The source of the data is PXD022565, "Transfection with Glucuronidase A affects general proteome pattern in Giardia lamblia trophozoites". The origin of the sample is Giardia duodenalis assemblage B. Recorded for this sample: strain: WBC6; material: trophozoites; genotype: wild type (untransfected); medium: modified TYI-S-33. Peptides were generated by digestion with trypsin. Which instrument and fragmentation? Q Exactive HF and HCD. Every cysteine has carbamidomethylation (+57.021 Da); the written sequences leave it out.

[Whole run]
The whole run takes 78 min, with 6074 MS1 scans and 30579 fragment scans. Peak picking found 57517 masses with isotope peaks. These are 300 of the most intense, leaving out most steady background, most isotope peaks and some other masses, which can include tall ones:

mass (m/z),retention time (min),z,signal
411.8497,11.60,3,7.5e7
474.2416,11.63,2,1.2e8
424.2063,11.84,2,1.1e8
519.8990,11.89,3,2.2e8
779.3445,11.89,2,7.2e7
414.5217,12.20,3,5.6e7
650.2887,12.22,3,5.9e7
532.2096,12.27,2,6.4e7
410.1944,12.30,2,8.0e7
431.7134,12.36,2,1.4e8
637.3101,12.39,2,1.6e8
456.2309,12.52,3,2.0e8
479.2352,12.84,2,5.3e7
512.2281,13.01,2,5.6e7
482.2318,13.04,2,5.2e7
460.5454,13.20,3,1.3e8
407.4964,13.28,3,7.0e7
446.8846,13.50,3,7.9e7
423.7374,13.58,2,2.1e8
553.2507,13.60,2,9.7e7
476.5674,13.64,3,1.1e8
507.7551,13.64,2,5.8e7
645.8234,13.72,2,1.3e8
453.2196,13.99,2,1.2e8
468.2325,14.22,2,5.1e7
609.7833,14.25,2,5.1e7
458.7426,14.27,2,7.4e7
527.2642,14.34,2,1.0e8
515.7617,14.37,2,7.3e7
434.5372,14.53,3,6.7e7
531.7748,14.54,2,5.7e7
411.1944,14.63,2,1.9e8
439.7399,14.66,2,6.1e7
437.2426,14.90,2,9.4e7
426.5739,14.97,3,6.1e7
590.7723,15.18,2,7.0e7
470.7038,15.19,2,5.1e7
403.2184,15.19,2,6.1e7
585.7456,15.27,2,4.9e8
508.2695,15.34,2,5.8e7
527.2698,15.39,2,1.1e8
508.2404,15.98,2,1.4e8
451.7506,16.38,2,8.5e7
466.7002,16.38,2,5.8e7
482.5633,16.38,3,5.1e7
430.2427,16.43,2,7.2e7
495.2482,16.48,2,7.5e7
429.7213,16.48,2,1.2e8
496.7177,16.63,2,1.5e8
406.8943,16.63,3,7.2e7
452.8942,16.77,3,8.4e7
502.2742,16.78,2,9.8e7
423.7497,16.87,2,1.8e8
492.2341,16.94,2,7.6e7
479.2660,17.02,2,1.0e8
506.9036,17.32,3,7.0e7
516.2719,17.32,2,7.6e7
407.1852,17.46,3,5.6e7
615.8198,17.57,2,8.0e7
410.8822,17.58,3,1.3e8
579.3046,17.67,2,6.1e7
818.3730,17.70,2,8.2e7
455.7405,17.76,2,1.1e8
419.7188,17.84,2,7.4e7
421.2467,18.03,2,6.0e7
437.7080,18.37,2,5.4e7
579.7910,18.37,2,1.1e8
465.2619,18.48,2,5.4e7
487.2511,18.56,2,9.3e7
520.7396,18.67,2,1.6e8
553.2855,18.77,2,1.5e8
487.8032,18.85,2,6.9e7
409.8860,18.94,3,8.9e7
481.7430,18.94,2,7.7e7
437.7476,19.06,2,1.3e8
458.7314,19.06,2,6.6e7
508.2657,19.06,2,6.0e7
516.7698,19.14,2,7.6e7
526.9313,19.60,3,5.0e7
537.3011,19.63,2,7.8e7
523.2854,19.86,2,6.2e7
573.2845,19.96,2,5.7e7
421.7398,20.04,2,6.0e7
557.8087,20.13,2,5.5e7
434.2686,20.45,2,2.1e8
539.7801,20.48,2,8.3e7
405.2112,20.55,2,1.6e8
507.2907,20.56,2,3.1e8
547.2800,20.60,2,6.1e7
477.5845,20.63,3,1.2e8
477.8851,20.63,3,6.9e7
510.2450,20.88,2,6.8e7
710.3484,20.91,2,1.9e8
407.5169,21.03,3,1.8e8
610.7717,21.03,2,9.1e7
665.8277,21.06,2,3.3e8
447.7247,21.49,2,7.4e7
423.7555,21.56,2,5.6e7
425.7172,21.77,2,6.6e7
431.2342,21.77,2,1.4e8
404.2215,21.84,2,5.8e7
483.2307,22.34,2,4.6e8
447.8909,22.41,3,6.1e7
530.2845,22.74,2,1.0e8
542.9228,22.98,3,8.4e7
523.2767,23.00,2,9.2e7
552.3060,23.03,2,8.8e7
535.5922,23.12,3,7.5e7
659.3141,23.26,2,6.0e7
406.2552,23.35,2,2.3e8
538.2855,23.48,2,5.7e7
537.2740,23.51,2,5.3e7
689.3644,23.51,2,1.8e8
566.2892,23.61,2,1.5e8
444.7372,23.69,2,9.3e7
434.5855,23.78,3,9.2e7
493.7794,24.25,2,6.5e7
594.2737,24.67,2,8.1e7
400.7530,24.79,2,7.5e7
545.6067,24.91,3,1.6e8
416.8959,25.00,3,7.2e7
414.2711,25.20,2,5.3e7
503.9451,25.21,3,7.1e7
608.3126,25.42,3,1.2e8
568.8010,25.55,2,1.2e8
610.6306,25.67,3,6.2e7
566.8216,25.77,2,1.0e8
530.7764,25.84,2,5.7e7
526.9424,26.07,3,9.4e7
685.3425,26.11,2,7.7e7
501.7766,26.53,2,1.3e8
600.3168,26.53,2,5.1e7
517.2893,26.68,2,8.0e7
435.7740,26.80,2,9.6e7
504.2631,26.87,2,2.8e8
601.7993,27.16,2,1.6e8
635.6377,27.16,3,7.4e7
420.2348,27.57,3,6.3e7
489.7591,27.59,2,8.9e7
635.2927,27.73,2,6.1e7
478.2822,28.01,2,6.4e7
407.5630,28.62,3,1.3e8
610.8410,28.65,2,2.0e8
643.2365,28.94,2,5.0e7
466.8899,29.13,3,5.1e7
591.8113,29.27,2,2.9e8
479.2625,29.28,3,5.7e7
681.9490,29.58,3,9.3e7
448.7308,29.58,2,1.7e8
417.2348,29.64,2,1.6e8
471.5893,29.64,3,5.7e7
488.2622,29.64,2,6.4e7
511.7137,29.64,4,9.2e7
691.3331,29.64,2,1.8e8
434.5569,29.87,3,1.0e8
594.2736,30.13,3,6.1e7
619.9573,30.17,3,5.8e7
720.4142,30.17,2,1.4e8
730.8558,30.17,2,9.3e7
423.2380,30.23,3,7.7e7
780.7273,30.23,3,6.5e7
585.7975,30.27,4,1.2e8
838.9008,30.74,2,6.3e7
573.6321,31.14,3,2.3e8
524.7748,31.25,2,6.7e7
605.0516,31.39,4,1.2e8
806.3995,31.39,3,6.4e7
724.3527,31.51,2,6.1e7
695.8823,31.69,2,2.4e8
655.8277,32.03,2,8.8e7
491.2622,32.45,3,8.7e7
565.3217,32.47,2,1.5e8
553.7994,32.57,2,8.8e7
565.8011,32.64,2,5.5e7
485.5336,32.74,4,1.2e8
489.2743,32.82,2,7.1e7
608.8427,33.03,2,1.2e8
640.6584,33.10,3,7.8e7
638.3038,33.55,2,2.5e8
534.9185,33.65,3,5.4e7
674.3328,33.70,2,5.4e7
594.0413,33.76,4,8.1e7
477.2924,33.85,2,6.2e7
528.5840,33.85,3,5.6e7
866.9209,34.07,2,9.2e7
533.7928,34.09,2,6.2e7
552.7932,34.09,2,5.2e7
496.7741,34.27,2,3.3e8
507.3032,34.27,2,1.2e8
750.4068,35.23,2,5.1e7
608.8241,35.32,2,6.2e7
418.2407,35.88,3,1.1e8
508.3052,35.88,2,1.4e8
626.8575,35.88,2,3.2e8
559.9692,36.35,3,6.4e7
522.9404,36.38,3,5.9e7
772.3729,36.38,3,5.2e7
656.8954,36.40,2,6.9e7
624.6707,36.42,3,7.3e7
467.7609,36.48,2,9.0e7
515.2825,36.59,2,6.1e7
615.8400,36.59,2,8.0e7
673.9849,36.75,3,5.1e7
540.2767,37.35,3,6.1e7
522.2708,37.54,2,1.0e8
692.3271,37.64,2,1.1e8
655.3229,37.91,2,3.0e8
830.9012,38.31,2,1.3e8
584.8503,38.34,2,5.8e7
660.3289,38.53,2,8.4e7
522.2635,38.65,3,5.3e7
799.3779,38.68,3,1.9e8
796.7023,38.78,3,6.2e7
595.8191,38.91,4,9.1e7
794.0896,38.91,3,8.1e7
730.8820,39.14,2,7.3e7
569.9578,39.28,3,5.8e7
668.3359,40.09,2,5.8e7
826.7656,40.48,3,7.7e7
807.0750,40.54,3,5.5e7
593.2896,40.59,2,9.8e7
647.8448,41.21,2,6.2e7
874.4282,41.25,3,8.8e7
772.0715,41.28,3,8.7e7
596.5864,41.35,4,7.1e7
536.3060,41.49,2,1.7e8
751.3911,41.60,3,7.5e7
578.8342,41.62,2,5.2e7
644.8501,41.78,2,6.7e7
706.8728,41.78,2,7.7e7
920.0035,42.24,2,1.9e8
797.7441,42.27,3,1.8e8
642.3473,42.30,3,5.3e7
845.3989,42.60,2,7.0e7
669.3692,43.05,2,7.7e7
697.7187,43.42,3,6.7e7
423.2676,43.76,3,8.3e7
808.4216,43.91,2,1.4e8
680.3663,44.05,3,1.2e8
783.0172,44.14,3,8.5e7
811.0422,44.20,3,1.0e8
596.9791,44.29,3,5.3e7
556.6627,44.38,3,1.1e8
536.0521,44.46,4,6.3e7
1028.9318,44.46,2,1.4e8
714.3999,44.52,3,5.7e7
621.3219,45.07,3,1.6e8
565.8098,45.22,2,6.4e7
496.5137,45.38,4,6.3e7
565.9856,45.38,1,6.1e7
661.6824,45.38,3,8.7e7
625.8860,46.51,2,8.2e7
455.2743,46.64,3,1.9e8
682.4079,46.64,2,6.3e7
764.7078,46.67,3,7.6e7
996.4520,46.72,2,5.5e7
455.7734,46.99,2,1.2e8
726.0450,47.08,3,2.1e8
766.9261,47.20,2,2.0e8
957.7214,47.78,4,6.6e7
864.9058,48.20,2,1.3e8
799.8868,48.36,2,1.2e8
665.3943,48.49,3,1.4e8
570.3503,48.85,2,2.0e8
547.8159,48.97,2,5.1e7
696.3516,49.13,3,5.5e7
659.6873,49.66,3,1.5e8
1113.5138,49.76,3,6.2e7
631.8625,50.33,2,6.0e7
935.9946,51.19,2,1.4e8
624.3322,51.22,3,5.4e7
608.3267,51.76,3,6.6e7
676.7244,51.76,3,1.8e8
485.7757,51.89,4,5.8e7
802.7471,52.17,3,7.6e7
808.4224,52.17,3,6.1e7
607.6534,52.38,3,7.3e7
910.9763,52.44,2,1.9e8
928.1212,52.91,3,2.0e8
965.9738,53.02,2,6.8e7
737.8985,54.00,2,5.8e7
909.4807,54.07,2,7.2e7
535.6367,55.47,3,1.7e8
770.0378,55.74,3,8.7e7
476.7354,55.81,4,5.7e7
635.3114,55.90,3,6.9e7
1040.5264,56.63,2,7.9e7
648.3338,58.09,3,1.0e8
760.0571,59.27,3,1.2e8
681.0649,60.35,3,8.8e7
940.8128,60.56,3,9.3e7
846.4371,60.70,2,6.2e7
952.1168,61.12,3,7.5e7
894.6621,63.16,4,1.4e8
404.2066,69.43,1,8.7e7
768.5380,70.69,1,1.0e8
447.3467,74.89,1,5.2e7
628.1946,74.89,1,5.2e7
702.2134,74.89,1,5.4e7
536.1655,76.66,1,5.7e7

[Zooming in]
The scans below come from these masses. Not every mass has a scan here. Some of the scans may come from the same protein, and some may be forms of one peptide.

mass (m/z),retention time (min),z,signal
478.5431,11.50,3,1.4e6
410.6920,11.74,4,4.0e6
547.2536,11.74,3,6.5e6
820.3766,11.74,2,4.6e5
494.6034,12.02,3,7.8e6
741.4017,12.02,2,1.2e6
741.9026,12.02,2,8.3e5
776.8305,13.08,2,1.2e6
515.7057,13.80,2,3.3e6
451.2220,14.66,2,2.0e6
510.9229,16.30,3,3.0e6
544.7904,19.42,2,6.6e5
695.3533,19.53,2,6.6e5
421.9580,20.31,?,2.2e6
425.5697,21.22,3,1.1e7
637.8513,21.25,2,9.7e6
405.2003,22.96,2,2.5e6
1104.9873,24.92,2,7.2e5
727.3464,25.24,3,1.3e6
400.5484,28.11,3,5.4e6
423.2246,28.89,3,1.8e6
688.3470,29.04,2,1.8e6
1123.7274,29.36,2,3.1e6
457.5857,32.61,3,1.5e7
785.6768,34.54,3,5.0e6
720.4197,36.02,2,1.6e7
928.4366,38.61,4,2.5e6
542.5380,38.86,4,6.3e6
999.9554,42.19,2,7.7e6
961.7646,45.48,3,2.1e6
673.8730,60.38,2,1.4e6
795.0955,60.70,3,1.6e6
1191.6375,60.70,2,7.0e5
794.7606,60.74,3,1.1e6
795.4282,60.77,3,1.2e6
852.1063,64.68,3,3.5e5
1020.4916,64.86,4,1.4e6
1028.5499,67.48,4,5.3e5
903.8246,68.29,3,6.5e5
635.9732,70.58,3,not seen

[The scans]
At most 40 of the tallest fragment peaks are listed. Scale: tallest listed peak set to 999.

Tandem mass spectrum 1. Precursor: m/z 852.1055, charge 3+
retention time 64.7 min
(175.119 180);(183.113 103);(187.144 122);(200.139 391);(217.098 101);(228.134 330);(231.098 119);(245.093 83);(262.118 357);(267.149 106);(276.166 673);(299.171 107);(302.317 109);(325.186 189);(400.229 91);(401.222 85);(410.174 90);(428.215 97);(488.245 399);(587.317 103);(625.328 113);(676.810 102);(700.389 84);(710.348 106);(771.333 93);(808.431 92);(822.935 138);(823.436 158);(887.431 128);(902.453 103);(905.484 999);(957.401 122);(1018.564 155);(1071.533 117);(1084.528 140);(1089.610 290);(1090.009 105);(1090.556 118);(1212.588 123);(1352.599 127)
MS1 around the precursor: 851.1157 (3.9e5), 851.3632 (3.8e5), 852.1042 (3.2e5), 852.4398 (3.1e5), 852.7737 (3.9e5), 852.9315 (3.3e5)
Match: FFDFDVDAPVQAIALPSSVFVNR
Confidence: probable, 90%
Peaks accounted for: 175.12: y1, 267.15: a2, 299.17: internal-VQA, 325.19: internal-PVQ, 410.17: b3, 771.33: b6, 808.43: y7, 905.48: y8, 957.40: b8, 1018.56: y9, 1089.61: y10, 1352.60: b12

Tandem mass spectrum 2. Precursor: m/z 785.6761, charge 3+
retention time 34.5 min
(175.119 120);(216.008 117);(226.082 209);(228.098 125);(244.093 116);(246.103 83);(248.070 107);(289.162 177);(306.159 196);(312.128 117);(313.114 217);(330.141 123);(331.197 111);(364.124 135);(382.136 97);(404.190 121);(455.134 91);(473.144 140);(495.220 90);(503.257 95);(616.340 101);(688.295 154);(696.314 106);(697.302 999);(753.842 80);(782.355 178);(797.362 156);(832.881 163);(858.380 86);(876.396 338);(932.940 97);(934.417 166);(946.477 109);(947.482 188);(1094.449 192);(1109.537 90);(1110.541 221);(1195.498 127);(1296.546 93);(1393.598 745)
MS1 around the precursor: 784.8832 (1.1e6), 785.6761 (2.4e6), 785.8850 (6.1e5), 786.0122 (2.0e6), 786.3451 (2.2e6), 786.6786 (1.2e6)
Match: ENSCLSTGLPTTCHTFNEMR
Confidence: secure, 99%
Peaks accounted for: 175.12: y1, 226.08: b2-H2O, 244.09: b2, 248.07: internal-SC, 306.16: y2, 313.11: b3-H2O, 473.14: b4-H2O, 688.30: y11-H2O++, 696.31: y5, 697.30: y11++, 753.84: y12++, 782.36: y13++, 797.36: y6, 832.88: y14++, 876.40: y15++, 932.94: y16++, 934.42: y7, 1094.45: y8, 1195.50: y9, 1296.55: y10, 1393.60: y11
Probably mixed in: GVSSQYCGLLVDNR/2 at m/z 784.38, with 289.16: y2, 404.19: y3, 503.26: y4, 616.34: y5, 946.48: y8, 1109.54: y9

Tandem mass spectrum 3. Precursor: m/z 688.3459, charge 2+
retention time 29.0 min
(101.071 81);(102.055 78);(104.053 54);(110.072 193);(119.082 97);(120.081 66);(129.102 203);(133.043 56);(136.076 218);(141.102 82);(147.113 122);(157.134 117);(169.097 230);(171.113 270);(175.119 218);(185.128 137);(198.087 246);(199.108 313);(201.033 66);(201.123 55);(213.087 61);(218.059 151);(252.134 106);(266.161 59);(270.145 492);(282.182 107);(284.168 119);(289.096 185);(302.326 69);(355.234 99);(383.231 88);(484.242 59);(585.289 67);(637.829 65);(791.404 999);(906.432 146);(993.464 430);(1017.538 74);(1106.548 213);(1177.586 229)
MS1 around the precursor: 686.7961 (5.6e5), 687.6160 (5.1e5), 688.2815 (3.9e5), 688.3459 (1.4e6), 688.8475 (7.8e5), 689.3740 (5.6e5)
Match: TPALSDPNYIER
Confidence: secure, 99%
Peaks accounted for: 102.06: imm. E, 136.08: imm. Y, 141.10: internal-PA-CO, 157.13: internal-AL-CO, 169.10: internal-PA, 171.11: a2, 175.12: y1, 185.13: internal-AL, 199.11: b2, 201.12: internal-LS, 213.09: internal-DP, 252.13: b3-H2O, 270.15: b3, 282.18: internal-PAL, 355.23: a4, 383.23: b4, 484.24: internal-PALSD, 585.29: b6, 637.83: y11++, 791.40: y6, 906.43: y7, 993.46: y8, 1106.55: y9, 1177.59: y10

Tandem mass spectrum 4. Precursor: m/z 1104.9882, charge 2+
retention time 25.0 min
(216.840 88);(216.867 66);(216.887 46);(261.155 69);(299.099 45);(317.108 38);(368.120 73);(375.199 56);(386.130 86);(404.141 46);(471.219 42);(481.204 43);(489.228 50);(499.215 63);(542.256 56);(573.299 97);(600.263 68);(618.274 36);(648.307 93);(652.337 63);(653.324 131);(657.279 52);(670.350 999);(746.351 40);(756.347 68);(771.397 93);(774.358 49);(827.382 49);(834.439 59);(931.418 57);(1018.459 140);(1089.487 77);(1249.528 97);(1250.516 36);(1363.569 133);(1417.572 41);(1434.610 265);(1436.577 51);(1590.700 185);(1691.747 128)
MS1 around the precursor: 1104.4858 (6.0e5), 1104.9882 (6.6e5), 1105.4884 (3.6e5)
Match: SDGGSITGVANCASCTPPTNNK with an M+1 precursor
Confidence: secure, 99%
Peaks accounted for: 261.16: y2, 299.10: b4-H2O, 317.11: b4, 375.20: y3, 386.13: b5-H2O, 404.14: b5, 499.22: b6-H2O, 573.30: y5, 600.26: b7-H2O, 618.27: b7, 652.34: y6-H2O, 653.32: y6-NH3, 657.28: b8-H2O, 670.35: y6, 756.35: b9-H2O, 771.40: y7, 774.36: b9, 827.38: b10-H2O, 931.42: y8, 1018.46: y9, 1089.49: y10, 1249.53: y11, 1363.57: y12, 1417.57: y13-NH3, 1434.61: y13, 1590.70: y15, 1691.75: y16

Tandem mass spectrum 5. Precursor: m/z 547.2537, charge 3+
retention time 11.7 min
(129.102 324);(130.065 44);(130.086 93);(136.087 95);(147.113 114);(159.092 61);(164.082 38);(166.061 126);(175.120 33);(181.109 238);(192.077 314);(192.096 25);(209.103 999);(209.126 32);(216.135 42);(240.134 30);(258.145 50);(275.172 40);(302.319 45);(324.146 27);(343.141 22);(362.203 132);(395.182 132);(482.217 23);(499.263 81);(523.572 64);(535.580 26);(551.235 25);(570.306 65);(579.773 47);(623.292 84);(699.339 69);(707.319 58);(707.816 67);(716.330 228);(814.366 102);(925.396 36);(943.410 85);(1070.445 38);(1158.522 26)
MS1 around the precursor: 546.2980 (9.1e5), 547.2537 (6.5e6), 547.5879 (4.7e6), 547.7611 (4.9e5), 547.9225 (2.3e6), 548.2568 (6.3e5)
Match: AHWSSKEDEAHSQK
Confidence: secure, 99%
Peaks accounted for: 129.10: y1-H2O, 130.09: y1-NH3, 147.11: y1, 159.09: imm. W, 181.11: a2, 209.10: b2, 216.14: internal-SK, 258.15: y2-NH3, 275.17: y2, 324.15: internal-HW, 362.20: y3, 395.18: b3, 482.22: b4, 499.26: y4, 523.57: y13+++, 551.24: b5-H2O, 570.31: y5, 579.77: y10++, 623.29: y11++, 699.34: y6, 707.32: y12-H2O++, 707.82: y12-NH3++, 716.33: y12++, 814.37: y7, 925.40: y8-H2O, 943.41: y8, 1070.45: b9, 1158.52: y10

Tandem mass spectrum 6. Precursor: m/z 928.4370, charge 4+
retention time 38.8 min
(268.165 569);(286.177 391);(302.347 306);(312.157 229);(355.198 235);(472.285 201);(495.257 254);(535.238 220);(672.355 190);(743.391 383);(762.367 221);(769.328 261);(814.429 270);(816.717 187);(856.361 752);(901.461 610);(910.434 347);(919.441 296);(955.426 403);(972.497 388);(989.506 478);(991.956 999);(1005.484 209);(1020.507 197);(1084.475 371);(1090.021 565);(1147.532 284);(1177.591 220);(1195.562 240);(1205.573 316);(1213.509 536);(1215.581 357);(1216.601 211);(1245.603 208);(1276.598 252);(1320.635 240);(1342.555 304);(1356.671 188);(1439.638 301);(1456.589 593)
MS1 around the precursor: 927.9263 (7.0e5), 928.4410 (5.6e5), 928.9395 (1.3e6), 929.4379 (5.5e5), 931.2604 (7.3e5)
Match: KMQMATAPTNPEPHGVEYPVDTASDAASAAAEVEPK
Confidence: probable, 90%
Peaks accounted for: 312.16: internal-PVD, 355.20: y3-H2O, 672.36: y6, 743.39: y7, 762.37: b7, 814.43: y8, 901.46: y9, 910.43: b17++, 972.50: y10, 991.96: b18++, 1090.02: b20++, 1147.53: b21++, 1245.60: y13

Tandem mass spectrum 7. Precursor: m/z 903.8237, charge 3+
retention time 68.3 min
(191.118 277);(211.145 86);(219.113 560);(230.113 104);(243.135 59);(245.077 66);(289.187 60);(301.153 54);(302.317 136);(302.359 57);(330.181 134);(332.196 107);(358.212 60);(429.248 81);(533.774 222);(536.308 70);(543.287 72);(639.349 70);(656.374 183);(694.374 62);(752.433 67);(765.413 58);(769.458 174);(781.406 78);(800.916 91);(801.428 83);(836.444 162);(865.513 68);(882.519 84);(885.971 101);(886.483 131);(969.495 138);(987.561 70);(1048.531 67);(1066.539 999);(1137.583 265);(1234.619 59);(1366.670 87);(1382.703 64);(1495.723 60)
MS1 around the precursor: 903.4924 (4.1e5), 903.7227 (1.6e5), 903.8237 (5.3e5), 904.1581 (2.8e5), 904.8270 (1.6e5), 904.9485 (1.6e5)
Match: AFLPIFANLLLETQAPSTSSAFLEK with an M+1 precursor
Confidence: secure, 99%
Peaks accounted for: 191.12: a2, 211.15: internal-LP, 219.11: b2, 230.11: internal-TQ, 243.14: internal-LE, 332.20: b3, 358.21: internal-FLP, 429.25: b4, 533.77: y10++, 536.31: y4, 543.29: internal-PIFAN, 656.37: internal-PIFANL, 694.37: y6, 781.41: y7, 969.50: y9, 987.56: b9, 1048.53: y10-H2O, 1066.54: y10, 1137.58: y11, 1366.67: y13, 1495.72: y14

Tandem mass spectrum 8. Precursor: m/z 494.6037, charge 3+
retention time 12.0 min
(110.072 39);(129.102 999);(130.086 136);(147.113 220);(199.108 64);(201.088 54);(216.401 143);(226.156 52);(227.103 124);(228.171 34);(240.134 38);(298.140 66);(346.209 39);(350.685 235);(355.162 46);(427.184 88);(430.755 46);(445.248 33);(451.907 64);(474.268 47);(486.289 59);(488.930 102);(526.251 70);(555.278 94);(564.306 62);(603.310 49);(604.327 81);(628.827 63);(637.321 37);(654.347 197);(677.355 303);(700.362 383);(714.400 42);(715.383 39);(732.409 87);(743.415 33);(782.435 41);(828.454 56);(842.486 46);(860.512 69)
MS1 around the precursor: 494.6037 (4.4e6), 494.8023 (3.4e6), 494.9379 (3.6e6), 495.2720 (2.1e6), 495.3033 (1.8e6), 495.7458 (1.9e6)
Match: KPEAEVKPEQAQK
Confidence: secure, 99%
Peaks accounted for: 129.10: y1-H2O, 130.09: y1-NH3, 147.11: y1, 199.11: internal-PE-CO, 201.09: internal-EA, 226.16: b2, 227.10: internal-PE, 228.17: internal-VK, 298.14: internal-PEA, 346.21: y3, 350.69: y6++, 355.16: internal-PEQ, 427.18: internal-PEAE, 451.91: y12+++, 474.27: y4, 488.93: prec-NH3+++, 526.25: internal-PEAEV, 555.28: b5, 564.31: y10++, 603.31: y5, 628.83: y11++, 637.32: b6-NH3, 654.35: b6, 677.36: y12++, 700.36: y6, 782.44: b7, 828.45: y7

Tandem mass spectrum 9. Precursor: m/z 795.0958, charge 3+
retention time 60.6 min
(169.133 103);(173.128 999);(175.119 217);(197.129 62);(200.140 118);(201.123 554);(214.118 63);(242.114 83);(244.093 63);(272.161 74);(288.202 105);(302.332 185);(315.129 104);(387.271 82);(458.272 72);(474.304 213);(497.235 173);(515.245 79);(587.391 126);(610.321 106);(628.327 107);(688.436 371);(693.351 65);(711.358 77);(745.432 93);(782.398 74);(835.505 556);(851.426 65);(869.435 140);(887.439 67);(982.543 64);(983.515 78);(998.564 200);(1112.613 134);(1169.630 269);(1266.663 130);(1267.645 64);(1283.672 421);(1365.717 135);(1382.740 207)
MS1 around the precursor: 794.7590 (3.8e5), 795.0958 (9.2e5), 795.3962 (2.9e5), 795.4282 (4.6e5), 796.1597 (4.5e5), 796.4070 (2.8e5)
Match: TVAGDAITASIVNGNYFTLSVLR with an M+1 precursor
Confidence: secure, 99%
Peaks accounted for: 173.13: a2, 175.12: y1, 201.12: b2, 214.12: internal-VN, 244.09: internal-AGD, 272.16: b3, 288.20: y2, 315.13: internal-AGDA, 387.27: y3, 474.30: y4, 497.24: b6-H2O, 515.25: b6, 587.39: y5, 610.32: b7-H2O, 628.33: b7, 688.44: y6, 782.40: b9-H2O, 835.51: y7, 869.44: b10-H2O, 887.44: b10, 998.56: y8, 1112.61: y9, 1169.63: y10, 1283.67: y11, 1365.72: y12-NH3, 1382.74: y12

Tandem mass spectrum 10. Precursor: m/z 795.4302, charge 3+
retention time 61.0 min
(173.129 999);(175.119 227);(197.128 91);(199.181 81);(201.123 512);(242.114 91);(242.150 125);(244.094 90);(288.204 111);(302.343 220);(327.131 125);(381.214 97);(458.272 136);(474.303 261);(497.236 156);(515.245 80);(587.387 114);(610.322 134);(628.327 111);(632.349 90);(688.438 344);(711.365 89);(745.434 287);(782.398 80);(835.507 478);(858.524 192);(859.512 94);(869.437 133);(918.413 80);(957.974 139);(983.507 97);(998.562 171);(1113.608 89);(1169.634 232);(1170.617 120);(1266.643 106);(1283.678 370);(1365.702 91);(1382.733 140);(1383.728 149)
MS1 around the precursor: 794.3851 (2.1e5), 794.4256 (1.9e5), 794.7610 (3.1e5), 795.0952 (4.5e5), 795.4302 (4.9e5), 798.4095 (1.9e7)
Match: TVAGDAITASIVNGNYFTLSVLR with an M+2 precursor
Confidence: secure, 99%
Peaks accounted for: 173.13: a2, 175.12: y1, 201.12: b2, 244.09: internal-AGD, 288.20: y2, 474.30: y4, 497.24: b6-H2O, 515.25: b6, 587.39: y5, 610.32: b7-H2O, 628.33: b7, 688.44: y6, 711.37: b8-H2O, 782.40: b9-H2O, 835.51: y7, 869.44: b10-H2O, 998.56: y8, 1169.63: y10, 1266.64: y11-NH3, 1283.68: y11, 1365.70: y12-NH3, 1382.73: y12, 1383.73: y12 iso1

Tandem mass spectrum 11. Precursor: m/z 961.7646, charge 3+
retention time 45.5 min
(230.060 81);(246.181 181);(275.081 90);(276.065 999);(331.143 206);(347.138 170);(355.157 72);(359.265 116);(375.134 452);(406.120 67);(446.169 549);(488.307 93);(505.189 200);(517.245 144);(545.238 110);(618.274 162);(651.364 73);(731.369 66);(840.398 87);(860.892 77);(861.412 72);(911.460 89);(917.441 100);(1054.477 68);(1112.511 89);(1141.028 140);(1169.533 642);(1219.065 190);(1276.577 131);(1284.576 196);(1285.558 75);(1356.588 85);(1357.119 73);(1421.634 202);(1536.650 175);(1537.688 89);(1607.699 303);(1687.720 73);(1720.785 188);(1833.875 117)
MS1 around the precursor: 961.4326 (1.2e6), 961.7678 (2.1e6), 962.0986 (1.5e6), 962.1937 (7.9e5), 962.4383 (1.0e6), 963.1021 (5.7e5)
Match: AVCDVGGCMVIIADHGNSDEMYEIVK with an M+1 precursor
Confidence: secure, 99%
Peaks accounted for: 246.18: y2, 275.08: internal-GGC, 276.07: internal-CD, 331.14: b3, 359.27: y3, 375.13: internal-VCD, 406.12: internal-GGCM, 446.17: b4, 488.31: y4, 517.25: a5, 545.24: b5, 651.36: y5, 860.89: y15++, 911.46: y7, 917.44: y16++, 1112.51: y19++, 1141.03: y20++, 1169.53: y21++, 1219.07: y22++, 1276.58: y23++, 1284.58: y11, 1356.59: y24++, 1421.63: y12, 1536.65: y13, 1607.70: y14, 1720.79: y15, 1833.88: y16

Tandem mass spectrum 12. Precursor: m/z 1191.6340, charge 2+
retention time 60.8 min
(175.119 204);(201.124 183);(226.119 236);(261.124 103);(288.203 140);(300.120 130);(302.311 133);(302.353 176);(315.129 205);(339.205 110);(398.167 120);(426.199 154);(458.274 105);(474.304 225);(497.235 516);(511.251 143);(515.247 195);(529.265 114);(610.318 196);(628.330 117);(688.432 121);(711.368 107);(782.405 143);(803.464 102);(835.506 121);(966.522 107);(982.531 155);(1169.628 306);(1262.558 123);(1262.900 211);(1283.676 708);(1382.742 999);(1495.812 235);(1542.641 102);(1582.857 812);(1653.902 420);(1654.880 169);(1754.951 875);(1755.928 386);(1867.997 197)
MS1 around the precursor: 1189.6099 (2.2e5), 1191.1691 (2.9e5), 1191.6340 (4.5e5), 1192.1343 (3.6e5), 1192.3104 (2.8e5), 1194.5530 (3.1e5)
Match: TVAGDAITASIVNGNYFTLSVLR
Confidence: secure, 99%
Peaks accounted for: 175.12: y1, 201.12: b2, 288.20: y2, 315.13: internal-AGDA, 426.20: b5-H2O, 474.30: y4, 497.24: b6-H2O, 515.25: b6, 610.32: b7-H2O, 628.33: b7, 688.43: y6, 711.37: b8-H2O, 782.41: b9-H2O, 835.51: y7, 982.53: b11-H2O, 1169.63: y10, 1283.68: y11, 1382.74: y12, 1495.81: y13, 1582.86: y14, 1653.90: y15, 1754.95: y16

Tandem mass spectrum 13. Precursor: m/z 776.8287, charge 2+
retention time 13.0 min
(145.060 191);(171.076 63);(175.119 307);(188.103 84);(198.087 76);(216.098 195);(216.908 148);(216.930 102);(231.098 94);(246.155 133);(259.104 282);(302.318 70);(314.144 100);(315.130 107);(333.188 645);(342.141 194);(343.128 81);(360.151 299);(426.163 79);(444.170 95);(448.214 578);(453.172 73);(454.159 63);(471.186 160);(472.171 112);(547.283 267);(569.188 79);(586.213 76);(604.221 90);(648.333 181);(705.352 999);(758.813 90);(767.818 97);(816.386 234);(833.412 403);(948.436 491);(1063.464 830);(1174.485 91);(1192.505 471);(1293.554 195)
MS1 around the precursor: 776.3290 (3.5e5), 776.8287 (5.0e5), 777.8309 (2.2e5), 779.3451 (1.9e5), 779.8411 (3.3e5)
Match: SGNTEDDQGTVDSAR with an M+1 precursor
Confidence: secure, 99%
Peaks accounted for: 145.06: b2, 175.12: y1, 188.10: internal-NT-CO, 198.09: internal-NT-H2O, 216.10: internal-NT, 231.10: internal-TE, 246.16: y2, 259.10: b3, 333.19: y3, 342.14: b4-H2O, 343.13: b4-NH3, 360.15: b4, 448.21: y4, 471.19: b5-H2O, 472.17: b5-NH3, 547.28: y5, 586.21: b6-H2O, 604.22: b6, 648.33: y6, 705.35: y7, 767.82: prec-NH3++, 816.39: y8-NH3, 833.41: y8, 948.44: y9, 1063.46: y10, 1174.49: y11-H2O, 1192.51: y11, 1293.55: y12

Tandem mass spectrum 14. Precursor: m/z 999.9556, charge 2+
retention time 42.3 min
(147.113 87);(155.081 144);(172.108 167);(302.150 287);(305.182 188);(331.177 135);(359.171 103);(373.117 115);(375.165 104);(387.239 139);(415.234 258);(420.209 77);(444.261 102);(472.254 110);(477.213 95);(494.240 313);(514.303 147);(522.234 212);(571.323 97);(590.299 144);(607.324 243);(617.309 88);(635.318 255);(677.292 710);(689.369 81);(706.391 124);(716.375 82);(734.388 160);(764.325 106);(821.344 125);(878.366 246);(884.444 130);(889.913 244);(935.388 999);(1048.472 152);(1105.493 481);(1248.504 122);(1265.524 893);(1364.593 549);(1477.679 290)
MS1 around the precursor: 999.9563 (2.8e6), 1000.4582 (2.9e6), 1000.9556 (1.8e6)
Match: YGPGFLVCGIGGGSPCDSAK
Confidence: secure, 99%
Peaks accounted for: 147.11: y1, 155.08: internal-GP, 302.15: internal-PGF, 305.18: y3, 359.17: internal-GPGF, 373.12: internal-PCD, 375.17: b4, 415.23: internal-PGFL, 420.21: y4, 494.24: a5, 514.30: internal-PGFLV, 522.23: b5, 607.32: a6, 617.31: b6-H2O, 635.32: b6, 677.29: y6, 706.39: a7, 716.38: b7-H2O, 734.39: b7, 764.33: y7, 821.34: y8, 878.37: y9, 889.91: y18++, 935.39: y10, 1048.47: y11, 1105.49: y12, 1248.50: y13-NH3, 1265.52: y13, 1364.59: y14, 1477.68: y15

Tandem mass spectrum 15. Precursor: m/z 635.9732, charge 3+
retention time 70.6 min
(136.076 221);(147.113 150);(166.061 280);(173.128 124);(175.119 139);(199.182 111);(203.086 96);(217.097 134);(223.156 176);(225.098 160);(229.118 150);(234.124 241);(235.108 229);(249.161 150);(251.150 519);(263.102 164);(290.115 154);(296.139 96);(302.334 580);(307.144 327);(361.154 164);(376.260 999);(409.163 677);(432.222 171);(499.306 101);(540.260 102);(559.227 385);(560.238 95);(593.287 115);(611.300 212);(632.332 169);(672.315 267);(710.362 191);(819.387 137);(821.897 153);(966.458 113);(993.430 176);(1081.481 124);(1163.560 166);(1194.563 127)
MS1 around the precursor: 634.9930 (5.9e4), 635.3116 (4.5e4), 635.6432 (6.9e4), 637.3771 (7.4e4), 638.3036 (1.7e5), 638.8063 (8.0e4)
Match: unknown

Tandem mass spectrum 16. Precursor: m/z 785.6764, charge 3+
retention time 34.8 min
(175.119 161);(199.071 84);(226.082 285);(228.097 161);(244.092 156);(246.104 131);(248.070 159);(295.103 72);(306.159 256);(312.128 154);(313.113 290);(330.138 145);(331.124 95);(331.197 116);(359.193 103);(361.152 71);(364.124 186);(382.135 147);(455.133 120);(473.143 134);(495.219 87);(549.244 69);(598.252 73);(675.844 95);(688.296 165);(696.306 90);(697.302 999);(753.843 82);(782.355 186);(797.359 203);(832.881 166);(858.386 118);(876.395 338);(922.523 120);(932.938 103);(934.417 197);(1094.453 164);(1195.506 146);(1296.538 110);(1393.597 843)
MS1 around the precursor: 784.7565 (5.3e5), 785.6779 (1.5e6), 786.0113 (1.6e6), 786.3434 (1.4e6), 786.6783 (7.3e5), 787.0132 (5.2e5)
The same precursor as scan 2 and at about the same time. The peaks in common include scan 2's y10, y11, y11++, y12++, y13++, y14++, y15++ and y16++.
Match: ENSCLSTGLPTTCHTFNEMR
Confidence: secure, 99%
Peaks accounted for: 175.12: y1, 226.08: b2-H2O, 244.09: b2, 248.07: internal-SC, 306.16: y2, 313.11: b3-H2O, 331.12: b3, 359.19: internal-LSTG, 361.15: internal-SCL, 473.14: b4-H2O, 549.24: y4, 598.25: y9++, 688.30: y11-H2O++, 696.31: y5, 697.30: y11++, 753.84: y12++, 782.36: y13++, 797.36: y6, 832.88: y14++, 876.40: y15++, 932.94: y16++, 934.42: y7, 1094.45: y8, 1195.51: y9, 1296.54: y10, 1393.60: y11

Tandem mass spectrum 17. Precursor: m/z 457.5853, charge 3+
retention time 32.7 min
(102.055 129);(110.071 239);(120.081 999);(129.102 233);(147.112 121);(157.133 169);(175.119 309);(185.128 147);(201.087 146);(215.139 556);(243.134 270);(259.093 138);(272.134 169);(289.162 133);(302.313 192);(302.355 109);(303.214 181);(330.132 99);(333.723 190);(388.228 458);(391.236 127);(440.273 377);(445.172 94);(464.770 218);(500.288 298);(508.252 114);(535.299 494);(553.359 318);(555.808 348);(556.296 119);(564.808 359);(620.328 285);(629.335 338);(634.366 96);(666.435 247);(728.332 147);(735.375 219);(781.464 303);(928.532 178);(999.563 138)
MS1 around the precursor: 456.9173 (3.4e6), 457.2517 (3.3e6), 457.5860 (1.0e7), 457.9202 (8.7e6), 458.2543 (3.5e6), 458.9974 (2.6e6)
Match: IEEAFDLLHRK
Confidence: secure, 99%
Peaks accounted for: 102.06: imm. E, 110.07: imm. H, 120.08: imm. F, 129.10: y1-H2O, 147.11: y1, 201.09: internal-EA, 215.14: a2, 243.13: b2, 259.09: internal-EE, 303.21: y2, 333.72: y5++, 391.24: y6++, 440.27: y3, 464.77: y7++, 500.29: y8++, 553.36: y4, 555.81: y9-H2O++, 556.30: y9-NH3++, 564.81: y9++, 620.33: y10-H2O++, 629.34: y10++, 666.44: y5, 781.46: y6, 928.53: y7, 999.56: y8

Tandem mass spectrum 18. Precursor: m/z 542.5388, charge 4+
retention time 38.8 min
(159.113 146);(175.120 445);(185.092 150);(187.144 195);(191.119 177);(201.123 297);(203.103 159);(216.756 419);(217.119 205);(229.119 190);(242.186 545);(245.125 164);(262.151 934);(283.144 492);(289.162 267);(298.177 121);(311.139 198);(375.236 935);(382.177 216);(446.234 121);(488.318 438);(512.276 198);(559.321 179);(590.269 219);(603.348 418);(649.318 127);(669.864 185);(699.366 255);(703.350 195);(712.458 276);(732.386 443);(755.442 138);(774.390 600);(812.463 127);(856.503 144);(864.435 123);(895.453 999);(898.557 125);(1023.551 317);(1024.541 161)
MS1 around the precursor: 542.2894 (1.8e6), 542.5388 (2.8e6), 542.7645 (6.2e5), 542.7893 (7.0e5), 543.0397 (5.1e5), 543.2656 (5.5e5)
Match: LKLDNDETTLKYEDLISR with an M+1 precursor
Confidence: secure, 99%
Peaks accounted for: 175.12: y1, 185.09: internal-TT-H2O, 201.12: internal-IS, 203.10: internal-TT, 229.12: internal-LD, 242.19: b2, 245.13: y2-NH3, 262.15: y2, 375.24: y3, 488.32: y4, 512.28: y8++, 603.35: y5, 669.86: y11++, 699.37: b6, 732.39: y6, 895.45: y7, 1023.55: y8

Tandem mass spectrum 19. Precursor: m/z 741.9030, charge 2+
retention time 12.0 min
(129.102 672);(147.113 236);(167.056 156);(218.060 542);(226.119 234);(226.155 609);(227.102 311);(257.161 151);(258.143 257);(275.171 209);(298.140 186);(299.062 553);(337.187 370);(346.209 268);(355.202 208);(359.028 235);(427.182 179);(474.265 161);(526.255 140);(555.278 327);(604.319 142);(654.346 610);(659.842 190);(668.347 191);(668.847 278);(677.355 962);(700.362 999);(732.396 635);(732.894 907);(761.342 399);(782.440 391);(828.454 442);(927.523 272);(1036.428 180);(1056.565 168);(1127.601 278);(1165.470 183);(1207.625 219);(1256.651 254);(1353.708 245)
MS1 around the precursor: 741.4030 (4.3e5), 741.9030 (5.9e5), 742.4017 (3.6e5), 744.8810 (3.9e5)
Match: KPEAEVKPEQAQK with an M+1 precursor
Confidence: secure, 99%
Peaks accounted for: 129.10: y1-H2O, 147.11: y1, 226.16: b2, 227.10: internal-PE, 257.16: y2-H2O, 258.14: y2-NH3, 275.17: y2, 298.14: internal-PEA, 337.19: b3-H2O, 346.21: y3, 355.20: b3, 427.18: internal-PEAE, 474.27: y4, 555.28: b5, 604.32: b11++, 654.35: b6, 659.84: b12-NH3++, 668.35: b12++, 668.85: y12-NH3++, 677.36: y12++, 700.36: y6, 732.40: prec-H2O++, 732.89: prec-NH3++, 782.44: b7, 828.45: y7, 927.52: y8, 1056.57: y9, 1127.60: y10, 1207.63: b11, 1256.65: y11, 1353.71: y12

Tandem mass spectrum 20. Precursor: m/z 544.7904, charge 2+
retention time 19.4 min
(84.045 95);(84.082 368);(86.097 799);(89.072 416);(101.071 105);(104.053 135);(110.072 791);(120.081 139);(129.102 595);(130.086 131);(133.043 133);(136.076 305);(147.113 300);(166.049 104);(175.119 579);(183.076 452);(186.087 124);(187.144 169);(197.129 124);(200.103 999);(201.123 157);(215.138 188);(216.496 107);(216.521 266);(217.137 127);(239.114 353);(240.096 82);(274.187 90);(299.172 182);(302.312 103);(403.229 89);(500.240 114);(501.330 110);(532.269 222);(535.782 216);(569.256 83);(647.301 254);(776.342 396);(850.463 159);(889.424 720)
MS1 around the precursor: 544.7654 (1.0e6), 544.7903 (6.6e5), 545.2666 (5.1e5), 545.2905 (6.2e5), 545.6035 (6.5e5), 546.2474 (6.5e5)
Match: HTPLFSTASK
Confidence: uncertain, 40%
Peaks accounted for: 84.08: imm. K-NH3, 86.10: imm. L/I, 110.07: imm. H, 120.08: imm. F, 129.10: y1-H2O, 130.09: y1-NH3, 147.11: y1, 239.11: b2, 535.78: prec-H2O++, 850.46: y8
Probably mixed in: AQIEDEVER/2 at m/z 544.76, with 175.12: y1, 200.10: b2, 403.23: y3, 532.27: y4, 647.30: y5, 776.34: y6, 889.42: y7

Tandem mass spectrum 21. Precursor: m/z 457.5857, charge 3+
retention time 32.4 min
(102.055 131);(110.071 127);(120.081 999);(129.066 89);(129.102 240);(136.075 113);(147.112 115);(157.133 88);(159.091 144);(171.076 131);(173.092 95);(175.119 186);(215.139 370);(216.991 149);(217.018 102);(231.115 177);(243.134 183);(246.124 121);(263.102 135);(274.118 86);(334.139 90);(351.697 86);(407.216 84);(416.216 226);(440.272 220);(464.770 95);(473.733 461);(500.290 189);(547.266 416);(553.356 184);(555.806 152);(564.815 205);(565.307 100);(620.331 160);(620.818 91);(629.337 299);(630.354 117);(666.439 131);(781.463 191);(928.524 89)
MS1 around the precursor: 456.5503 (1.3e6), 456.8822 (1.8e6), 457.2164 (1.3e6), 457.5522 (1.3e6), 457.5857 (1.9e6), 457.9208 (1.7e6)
Same precursor as scan 17 and at about the same time. The peaks in common include scan 17's y4, y5, y6, y7, y7++, y8++, y9++ and y10++.
Match: IEEAFDLLHRK
Confidence: secure, 99%
Peaks accounted for: 102.06: imm. E, 110.07: imm. H, 120.08: imm. F, 129.10: y1-H2O, 147.11: y1, 215.14: a2, 243.13: b2, 263.10: internal-FD, 334.14: internal-AFD, 440.27: y3, 464.77: y7++, 500.29: y8++, 553.36: y4, 555.81: y9-H2O++, 564.82: y9++, 620.33: y10-H2O++, 620.82: y10-NH3++, 629.34: y10++, 666.44: y5, 781.46: y6, 928.52: y7

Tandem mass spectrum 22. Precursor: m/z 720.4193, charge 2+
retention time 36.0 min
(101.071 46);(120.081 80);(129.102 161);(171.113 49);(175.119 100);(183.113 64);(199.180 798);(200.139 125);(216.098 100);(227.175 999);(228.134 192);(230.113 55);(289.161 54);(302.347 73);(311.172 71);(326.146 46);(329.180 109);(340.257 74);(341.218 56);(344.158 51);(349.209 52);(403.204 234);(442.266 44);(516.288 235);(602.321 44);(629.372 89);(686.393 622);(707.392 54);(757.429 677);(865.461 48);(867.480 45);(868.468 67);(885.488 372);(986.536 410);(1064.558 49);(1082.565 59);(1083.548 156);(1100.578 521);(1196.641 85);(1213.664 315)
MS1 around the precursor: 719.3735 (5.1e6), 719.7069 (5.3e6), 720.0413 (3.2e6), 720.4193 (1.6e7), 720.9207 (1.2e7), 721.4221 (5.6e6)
Match: ILLNTQAGLINNR
Confidence: secure, 99%
Peaks accounted for: 101.07: imm. Q, 171.11: internal-GL, 175.12: y1, 199.18: a2, 200.14: internal-LN-CO, 216.10: internal-NT, 227.18: b2, 228.13: internal-LN, 230.11: internal-TQ, 289.16: y2, 311.17: internal-LNT-H2O, 326.15: internal-NTQ-H2O, 329.18: internal-LNT, 340.26: b3, 341.22: internal-LLN, 344.16: internal-NTQ, 403.20: y3, 442.27: internal-LLNT, 516.29: y4, 629.37: y5, 686.39: y6, 757.43: y7, 868.47: y8-NH3, 885.49: y8, 986.54: y9, 1082.57: y10-H2O, 1083.55: y10-NH3, 1100.58: y10, 1196.64: y11-NH3, 1213.66: y11

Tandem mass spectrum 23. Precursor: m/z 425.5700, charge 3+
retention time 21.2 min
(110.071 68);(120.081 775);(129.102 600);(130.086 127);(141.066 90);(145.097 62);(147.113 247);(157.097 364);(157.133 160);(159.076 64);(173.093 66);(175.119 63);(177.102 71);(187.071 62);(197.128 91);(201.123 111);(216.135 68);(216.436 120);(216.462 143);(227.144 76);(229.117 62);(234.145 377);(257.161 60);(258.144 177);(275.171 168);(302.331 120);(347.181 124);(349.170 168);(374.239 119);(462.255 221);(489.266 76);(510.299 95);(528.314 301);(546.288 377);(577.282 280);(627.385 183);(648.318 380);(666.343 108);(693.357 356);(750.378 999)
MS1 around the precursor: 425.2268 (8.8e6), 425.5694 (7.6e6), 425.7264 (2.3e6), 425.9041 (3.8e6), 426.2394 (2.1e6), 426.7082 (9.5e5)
Match: KLQTGVADLDSK
Confidence: secure, 99%
Peaks accounted for: 129.10: y1-H2O, 130.09: y1-NH3, 147.11: y1, 216.14: y2-H2O, 227.14: b4-H2O++, 234.15: y2, 258.14: internal-TGV, 349.17: y3, 462.26: y4, 510.30: b5-H2O, 528.31: b5, 577.28: y5, 627.39: b6, 648.32: y6
Probably mixed in: VGFGDVQK/2 at m/z 425.23, with 157.10: b2, 275.17: y2, 374.24: y3, 489.27: y4, 546.29: y5, 693.36: y6, 750.38: y7

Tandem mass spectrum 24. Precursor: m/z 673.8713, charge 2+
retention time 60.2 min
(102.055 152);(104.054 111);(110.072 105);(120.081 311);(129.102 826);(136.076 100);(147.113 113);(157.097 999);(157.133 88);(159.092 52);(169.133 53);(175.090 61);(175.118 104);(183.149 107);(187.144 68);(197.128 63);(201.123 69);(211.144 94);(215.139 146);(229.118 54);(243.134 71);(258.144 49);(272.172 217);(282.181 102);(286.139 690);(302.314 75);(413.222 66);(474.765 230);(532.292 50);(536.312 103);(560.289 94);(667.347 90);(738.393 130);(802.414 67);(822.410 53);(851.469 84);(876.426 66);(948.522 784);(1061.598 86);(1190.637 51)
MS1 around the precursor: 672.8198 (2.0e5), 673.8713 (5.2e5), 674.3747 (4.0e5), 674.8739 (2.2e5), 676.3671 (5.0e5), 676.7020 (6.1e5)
Match: GVELPLAMFLEK
Confidence: secure, 99%
Peaks accounted for: 102.06: imm. E, 104.05: imm. M, 120.08: imm. F, 129.10: a2, 147.11: y1, 157.10: b2, 183.15: internal-LP-CO, 201.12: internal-VE-CO, 211.14: internal-LP, 215.14: internal-EL-CO, 229.12: internal-VE, 243.13: internal-EL, 258.14: a3, 282.18: internal-PLA, 286.14: b3, 413.22: internal-PLAM, 474.77: y8++, 536.31: y4, 560.29: internal-PLAMF, 667.35: y5, 738.39: y6, 851.47: y7, 948.52: y8, 1061.60: y9

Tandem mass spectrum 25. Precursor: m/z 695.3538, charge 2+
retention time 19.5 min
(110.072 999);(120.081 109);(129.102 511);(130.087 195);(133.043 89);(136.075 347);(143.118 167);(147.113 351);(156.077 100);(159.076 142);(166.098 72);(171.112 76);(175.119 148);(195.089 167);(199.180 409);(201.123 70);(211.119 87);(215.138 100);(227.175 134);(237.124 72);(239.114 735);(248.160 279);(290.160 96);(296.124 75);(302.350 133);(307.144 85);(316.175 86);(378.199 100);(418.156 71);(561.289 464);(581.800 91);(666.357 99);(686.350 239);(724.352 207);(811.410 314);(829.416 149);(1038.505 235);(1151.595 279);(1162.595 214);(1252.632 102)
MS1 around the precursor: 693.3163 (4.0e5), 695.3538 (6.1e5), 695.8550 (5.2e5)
Match: HTIGTGVYPSETK
Confidence: secure, 99%
Peaks accounted for: 110.07: imm. H, 129.10: y1-H2O, 130.09: y1-NH3, 136.08: imm. Y, 143.12: internal-IG-CO, 147.11: y1, 159.08: internal-GT, 171.11: internal-IG, 211.12: a2, 215.14: internal-TI, 239.11: b2, 248.16: y2, 561.29: y5, 666.36: b7, 686.35: prec-H2O++, 724.35: y6, 811.41: b8-H2O, 829.42: b8, 1038.51: y10, 1151.60: y11, 1252.63: y12

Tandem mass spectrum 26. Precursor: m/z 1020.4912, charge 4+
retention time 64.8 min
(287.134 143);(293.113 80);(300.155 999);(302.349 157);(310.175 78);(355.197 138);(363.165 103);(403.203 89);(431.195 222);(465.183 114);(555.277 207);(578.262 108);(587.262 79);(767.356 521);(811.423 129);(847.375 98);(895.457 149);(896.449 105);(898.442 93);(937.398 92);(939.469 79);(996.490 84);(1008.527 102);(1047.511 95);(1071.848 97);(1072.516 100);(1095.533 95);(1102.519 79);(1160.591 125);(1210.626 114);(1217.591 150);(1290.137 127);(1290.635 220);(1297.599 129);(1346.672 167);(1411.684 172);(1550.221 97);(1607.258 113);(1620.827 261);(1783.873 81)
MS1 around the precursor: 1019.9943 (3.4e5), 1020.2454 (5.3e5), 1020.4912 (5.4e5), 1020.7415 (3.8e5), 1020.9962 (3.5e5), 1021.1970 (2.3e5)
Match: ADIMFN(+0.98)TALDYELCVLNTHAYPLLCEIKPDSSAYK with an M+2 precursor
Confidence: favoured, 65%
Also possible: ADIMFNTALDYELCVLNTHAYPLLCEIKPDSSAYK with an M+3 precursor (outside chance, 20%)
Fragments explained for the leading candidate: 293.11: internal-YE, 300.16: b3, 310.18: y2, 403.20: a4, 431.20: b4, 555.28: y5, 578.26: b5, 767.36: y7, 847.38: b8-H2O, 895.46: y8, 996.49: y17++, 1008.53: y9, 1095.53: y19-NH3++, 1160.59: y20++, 1290.14: y22++, 1290.64: y22++ iso1, 1297.60: y11, 1346.67: y23++, 1550.22: y26++, 1620.83: y14, 1783.87: y15

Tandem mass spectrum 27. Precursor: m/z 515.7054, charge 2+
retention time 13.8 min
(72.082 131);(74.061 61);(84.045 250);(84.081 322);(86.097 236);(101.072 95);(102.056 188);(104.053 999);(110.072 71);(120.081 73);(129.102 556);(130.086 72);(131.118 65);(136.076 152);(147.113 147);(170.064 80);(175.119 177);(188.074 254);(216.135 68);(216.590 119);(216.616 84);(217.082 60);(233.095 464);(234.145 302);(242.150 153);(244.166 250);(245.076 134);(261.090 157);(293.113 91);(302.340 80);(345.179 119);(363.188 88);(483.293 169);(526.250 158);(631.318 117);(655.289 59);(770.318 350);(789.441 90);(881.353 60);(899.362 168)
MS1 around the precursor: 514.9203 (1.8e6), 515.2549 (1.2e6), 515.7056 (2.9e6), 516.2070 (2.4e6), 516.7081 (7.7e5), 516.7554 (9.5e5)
Match: MEDEYESK
Confidence: secure, 99%
Peaks accounted for: 84.05: imm. E-H2O, 84.08: imm. K-NH3, 102.06: imm. E, 104.05: imm. M, 129.10: y1-H2O, 130.09: y1-NH3, 136.08: imm. Y, 147.11: y1, 216.14: y2-H2O, 217.08: internal-ES, 233.10: a2, 234.15: y2, 245.08: internal-ED, 261.09: b2, 293.11: internal-EY, 345.18: y3-H2O, 363.19: y3, 526.25: y4, 655.29: y5, 770.32: y6, 881.35: y7-H2O, 899.36: y7

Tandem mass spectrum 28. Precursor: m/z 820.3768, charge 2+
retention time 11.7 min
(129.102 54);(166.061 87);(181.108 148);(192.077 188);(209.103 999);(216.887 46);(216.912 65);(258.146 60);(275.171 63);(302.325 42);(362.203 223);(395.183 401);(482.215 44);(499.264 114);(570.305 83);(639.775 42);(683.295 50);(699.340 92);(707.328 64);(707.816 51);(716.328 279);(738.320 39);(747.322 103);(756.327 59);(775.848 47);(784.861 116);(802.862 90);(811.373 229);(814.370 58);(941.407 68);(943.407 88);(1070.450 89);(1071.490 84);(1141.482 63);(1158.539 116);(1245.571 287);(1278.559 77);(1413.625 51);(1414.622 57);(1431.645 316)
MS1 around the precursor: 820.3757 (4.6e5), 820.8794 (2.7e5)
The same neutral mass as scan 5, at another charge and at about the same time. Shared peaks include scan 5's y3, y4, y5, y6, y7, y8, y10 and y12++.
Match: AHWSSKEDEAHSQK
Confidence: secure, 99%
Peaks accounted for: 129.10: y1-H2O, 181.11: a2, 209.10: b2, 258.15: y2-NH3, 275.17: y2, 362.20: y3, 395.18: b3, 482.22: b4, 499.26: y4, 570.31: y5, 639.78: b11++, 683.30: b12++, 699.34: y6, 707.33: y12-H2O++, 707.82: y12-NH3++, 716.33: y12++, 738.32: b13-H2O++, 747.32: b13++, 775.85: y13-H2O++, 784.86: y13++, 811.37: prec-H2O++, 814.37: y7, 941.41: b8, 943.41: y8, 1070.45: b9, 1071.49: y9, 1141.48: b10, 1158.54: y10, 1245.57: y11, 1278.56: b11, 1413.63: y12-H2O, 1414.62: y12-NH3, 1431.65: y12

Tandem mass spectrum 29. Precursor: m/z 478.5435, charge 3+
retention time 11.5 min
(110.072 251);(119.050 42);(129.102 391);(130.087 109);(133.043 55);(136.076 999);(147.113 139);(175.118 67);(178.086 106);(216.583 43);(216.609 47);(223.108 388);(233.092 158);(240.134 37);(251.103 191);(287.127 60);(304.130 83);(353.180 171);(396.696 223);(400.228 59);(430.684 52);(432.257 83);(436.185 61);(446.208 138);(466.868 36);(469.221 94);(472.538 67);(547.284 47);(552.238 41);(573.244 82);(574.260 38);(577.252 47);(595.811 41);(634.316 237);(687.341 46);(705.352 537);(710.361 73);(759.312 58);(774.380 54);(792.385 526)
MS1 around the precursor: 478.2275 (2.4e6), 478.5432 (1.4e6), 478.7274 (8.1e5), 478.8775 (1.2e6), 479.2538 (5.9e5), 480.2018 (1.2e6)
Match: CDKVATGEHCEK
Confidence: probable, 90%
Peaks accounted for: 110.07: imm. H, 129.10: y1-H2O, 130.09: y1-NH3, 133.04: a1, 147.11: y1, 287.13: y4++, 430.68: y7++, 436.19: y3, 472.54: prec-H2O+++, 573.24: y4, 574.26: b5, 759.31: y6

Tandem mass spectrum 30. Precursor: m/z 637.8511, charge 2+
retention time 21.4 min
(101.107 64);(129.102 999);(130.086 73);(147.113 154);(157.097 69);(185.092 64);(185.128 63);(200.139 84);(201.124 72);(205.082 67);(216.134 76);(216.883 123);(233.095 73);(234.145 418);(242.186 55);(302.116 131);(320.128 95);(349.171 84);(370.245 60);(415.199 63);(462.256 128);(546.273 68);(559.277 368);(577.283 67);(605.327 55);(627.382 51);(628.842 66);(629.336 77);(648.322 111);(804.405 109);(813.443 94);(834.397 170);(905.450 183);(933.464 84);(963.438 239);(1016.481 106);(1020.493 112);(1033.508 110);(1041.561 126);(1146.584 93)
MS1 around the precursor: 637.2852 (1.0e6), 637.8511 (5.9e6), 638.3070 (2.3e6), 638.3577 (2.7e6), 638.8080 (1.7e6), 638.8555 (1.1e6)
Same neutral mass as scan 23, at another charge and at about the same time. Shared peaks include that scan's b6, y1, y2, y3, y4, y5 and y6.
Match: KLQTGVADLDSK
Confidence: secure, 99%
Peaks accounted for: 101.11: a1, 129.10: y1-H2O, 130.09: y1-NH3, 147.11: y1, 157.10: internal-GV, 216.13: y2-H2O, 234.15: y2, 242.19: b2, 349.17: y3, 370.25: b3, 462.26: y4, 559.28: y5-H2O, 577.28: y5, 627.38: b6, 628.84: prec-H2O++, 629.34: prec-NH3++, 648.32: y6, 804.41: y8, 813.44: b8, 905.45: y9, 1016.48: y10-NH3, 1033.51: y10, 1041.56: b10
Probably mixed in: ASPSVNDELTSR/2 at m/z 638.31, with 605.33: y5, 834.40: y7, 933.46: y8, 1020.49: y9

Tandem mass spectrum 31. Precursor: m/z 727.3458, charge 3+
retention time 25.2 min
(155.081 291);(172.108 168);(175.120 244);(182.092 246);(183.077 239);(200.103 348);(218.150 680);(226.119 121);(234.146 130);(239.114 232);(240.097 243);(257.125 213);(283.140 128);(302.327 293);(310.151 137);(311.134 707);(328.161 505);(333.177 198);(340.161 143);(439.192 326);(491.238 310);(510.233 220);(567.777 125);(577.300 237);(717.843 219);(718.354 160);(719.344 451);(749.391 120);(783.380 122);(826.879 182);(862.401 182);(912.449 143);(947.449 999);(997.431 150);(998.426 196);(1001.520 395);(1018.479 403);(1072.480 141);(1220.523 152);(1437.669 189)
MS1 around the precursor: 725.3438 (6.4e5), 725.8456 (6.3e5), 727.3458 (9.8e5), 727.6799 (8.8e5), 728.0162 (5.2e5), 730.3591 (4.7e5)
Match: QAQQASGAPGAGHAPSADMLDAK with an M+1 precursor
Confidence: secure, 99%
Peaks accounted for: 155.08: internal-PG, 172.11: a2, 182.09: b2-H2O, 183.08: b2-NH3, 200.10: b2, 218.15: y2, 226.12: internal-GAP, 257.13: internal-QQ, 283.14: internal-GAPG, 310.15: b3-H2O, 311.13: b3-NH3, 328.16: b3, 333.18: y3, 439.19: b4-NH3, 491.24: internal-PGAGHA, 510.23: b5-NH3, 577.30: y5, 719.34: y15++, 783.38: y17++, 826.88: y18++, 862.40: y19++, 947.45: y9, 1018.48: y10, 1437.67: y15

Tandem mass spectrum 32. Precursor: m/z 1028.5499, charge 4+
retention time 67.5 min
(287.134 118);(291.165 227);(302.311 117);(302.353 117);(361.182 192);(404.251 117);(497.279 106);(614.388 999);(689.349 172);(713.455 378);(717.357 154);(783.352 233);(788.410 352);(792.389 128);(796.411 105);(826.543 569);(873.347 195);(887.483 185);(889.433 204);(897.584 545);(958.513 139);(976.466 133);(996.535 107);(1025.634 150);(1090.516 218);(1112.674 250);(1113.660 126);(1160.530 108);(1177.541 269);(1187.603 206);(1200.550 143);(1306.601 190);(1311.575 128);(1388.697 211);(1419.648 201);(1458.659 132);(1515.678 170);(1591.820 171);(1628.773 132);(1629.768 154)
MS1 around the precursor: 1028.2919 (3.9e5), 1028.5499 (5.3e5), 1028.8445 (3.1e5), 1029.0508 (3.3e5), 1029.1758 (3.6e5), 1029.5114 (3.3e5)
Match: FDDMNLHPDLLFGIFTYGYKIPSAIQSQAIVPIISGK with an M+2 precursor
Confidence: probable, 90%
Peaks accounted for: 287.13: internal-SQA, 291.17: y3, 404.25: y4, 614.39: y6, 713.46: y7, 826.54: y8, 873.35: b7, 897.58: y9, 1025.63: y10, 1112.67: y11, 1458.66: b12, 1515.68: b13, 1628.77: b14, 1629.77: b14 iso1

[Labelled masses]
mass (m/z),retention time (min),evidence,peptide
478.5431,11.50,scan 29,CDKVATGEHCEK
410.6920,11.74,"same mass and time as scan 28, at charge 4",AHWSSKEDEAHSQK
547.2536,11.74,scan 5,AHWSSKEDEAHSQK
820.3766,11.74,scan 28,AHWSSKEDEAHSQK
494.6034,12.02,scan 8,KPEAEVKPEQAQK
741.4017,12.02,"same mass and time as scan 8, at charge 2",KPEAEVKPEQAQK
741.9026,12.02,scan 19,KPEAEVKPEQAQK with an M+1 precursor
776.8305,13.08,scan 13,SGNTEDDQGTVDSAR with an M+1 precursor
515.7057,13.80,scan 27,MEDEYESK
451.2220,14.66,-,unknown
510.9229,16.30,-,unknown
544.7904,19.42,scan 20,HTPLFSTASK (only a guess)
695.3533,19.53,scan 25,HTIGTGVYPSETK
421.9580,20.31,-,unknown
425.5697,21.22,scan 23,KLQTGVADLDSK
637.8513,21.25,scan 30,KLQTGVADLDSK
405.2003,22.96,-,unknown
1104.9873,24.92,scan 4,SDGGSITGVANCASCTPPTNNK with an M+1 precursor
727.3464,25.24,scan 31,QAQQASGAPGAGHAPSADMLDAK with an M+1 precursor
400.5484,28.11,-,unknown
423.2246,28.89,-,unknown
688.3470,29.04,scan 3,TPALSDPNYIER
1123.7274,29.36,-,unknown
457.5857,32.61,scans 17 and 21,IEEAFDLLHRK
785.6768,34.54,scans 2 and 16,ENSCLSTGLPTTCHTFNEMR
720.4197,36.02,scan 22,ILLNTQAGLINNR
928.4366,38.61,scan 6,KMQMATAPTNPEPHGVEYPVDTASDAASAAAEVEPK
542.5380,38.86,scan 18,LKLDNDETTLKYEDLISR with an M+1 precursor
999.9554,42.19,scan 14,YGPGFLVCGIGGGSPCDSAK
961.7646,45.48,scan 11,AVCDVGGCMVIIADHGNSDEMYEIVK with an M+1 precursor
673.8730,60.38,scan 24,GVELPLAMFLEK
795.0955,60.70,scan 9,TVAGDAITASIVNGNYFTLSVLR with an M+1 precursor
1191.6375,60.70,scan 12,TVAGDAITASIVNGNYFTLSVLR
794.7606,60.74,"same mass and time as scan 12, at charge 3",TVAGDAITASIVNGNYFTLSVLR
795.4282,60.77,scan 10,TVAGDAITASIVNGNYFTLSVLR with an M+2 precursor
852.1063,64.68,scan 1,FFDFDVDAPVQAIALPSSVFVNR
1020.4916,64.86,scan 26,ADIMFN(+0.98)TALDYELCVLNTHAYPLLCEIKPDSSAYK with an M+2 precursor (uncertain)
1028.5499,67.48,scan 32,FDDMNLHPDLLFGIFTYGYKIPSAIQSQAIVPIISGK with an M+2 precursor
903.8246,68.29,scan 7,AFLPIFANLLLETQAPSTSSAFLEK with an M+1 precursor
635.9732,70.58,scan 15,unknown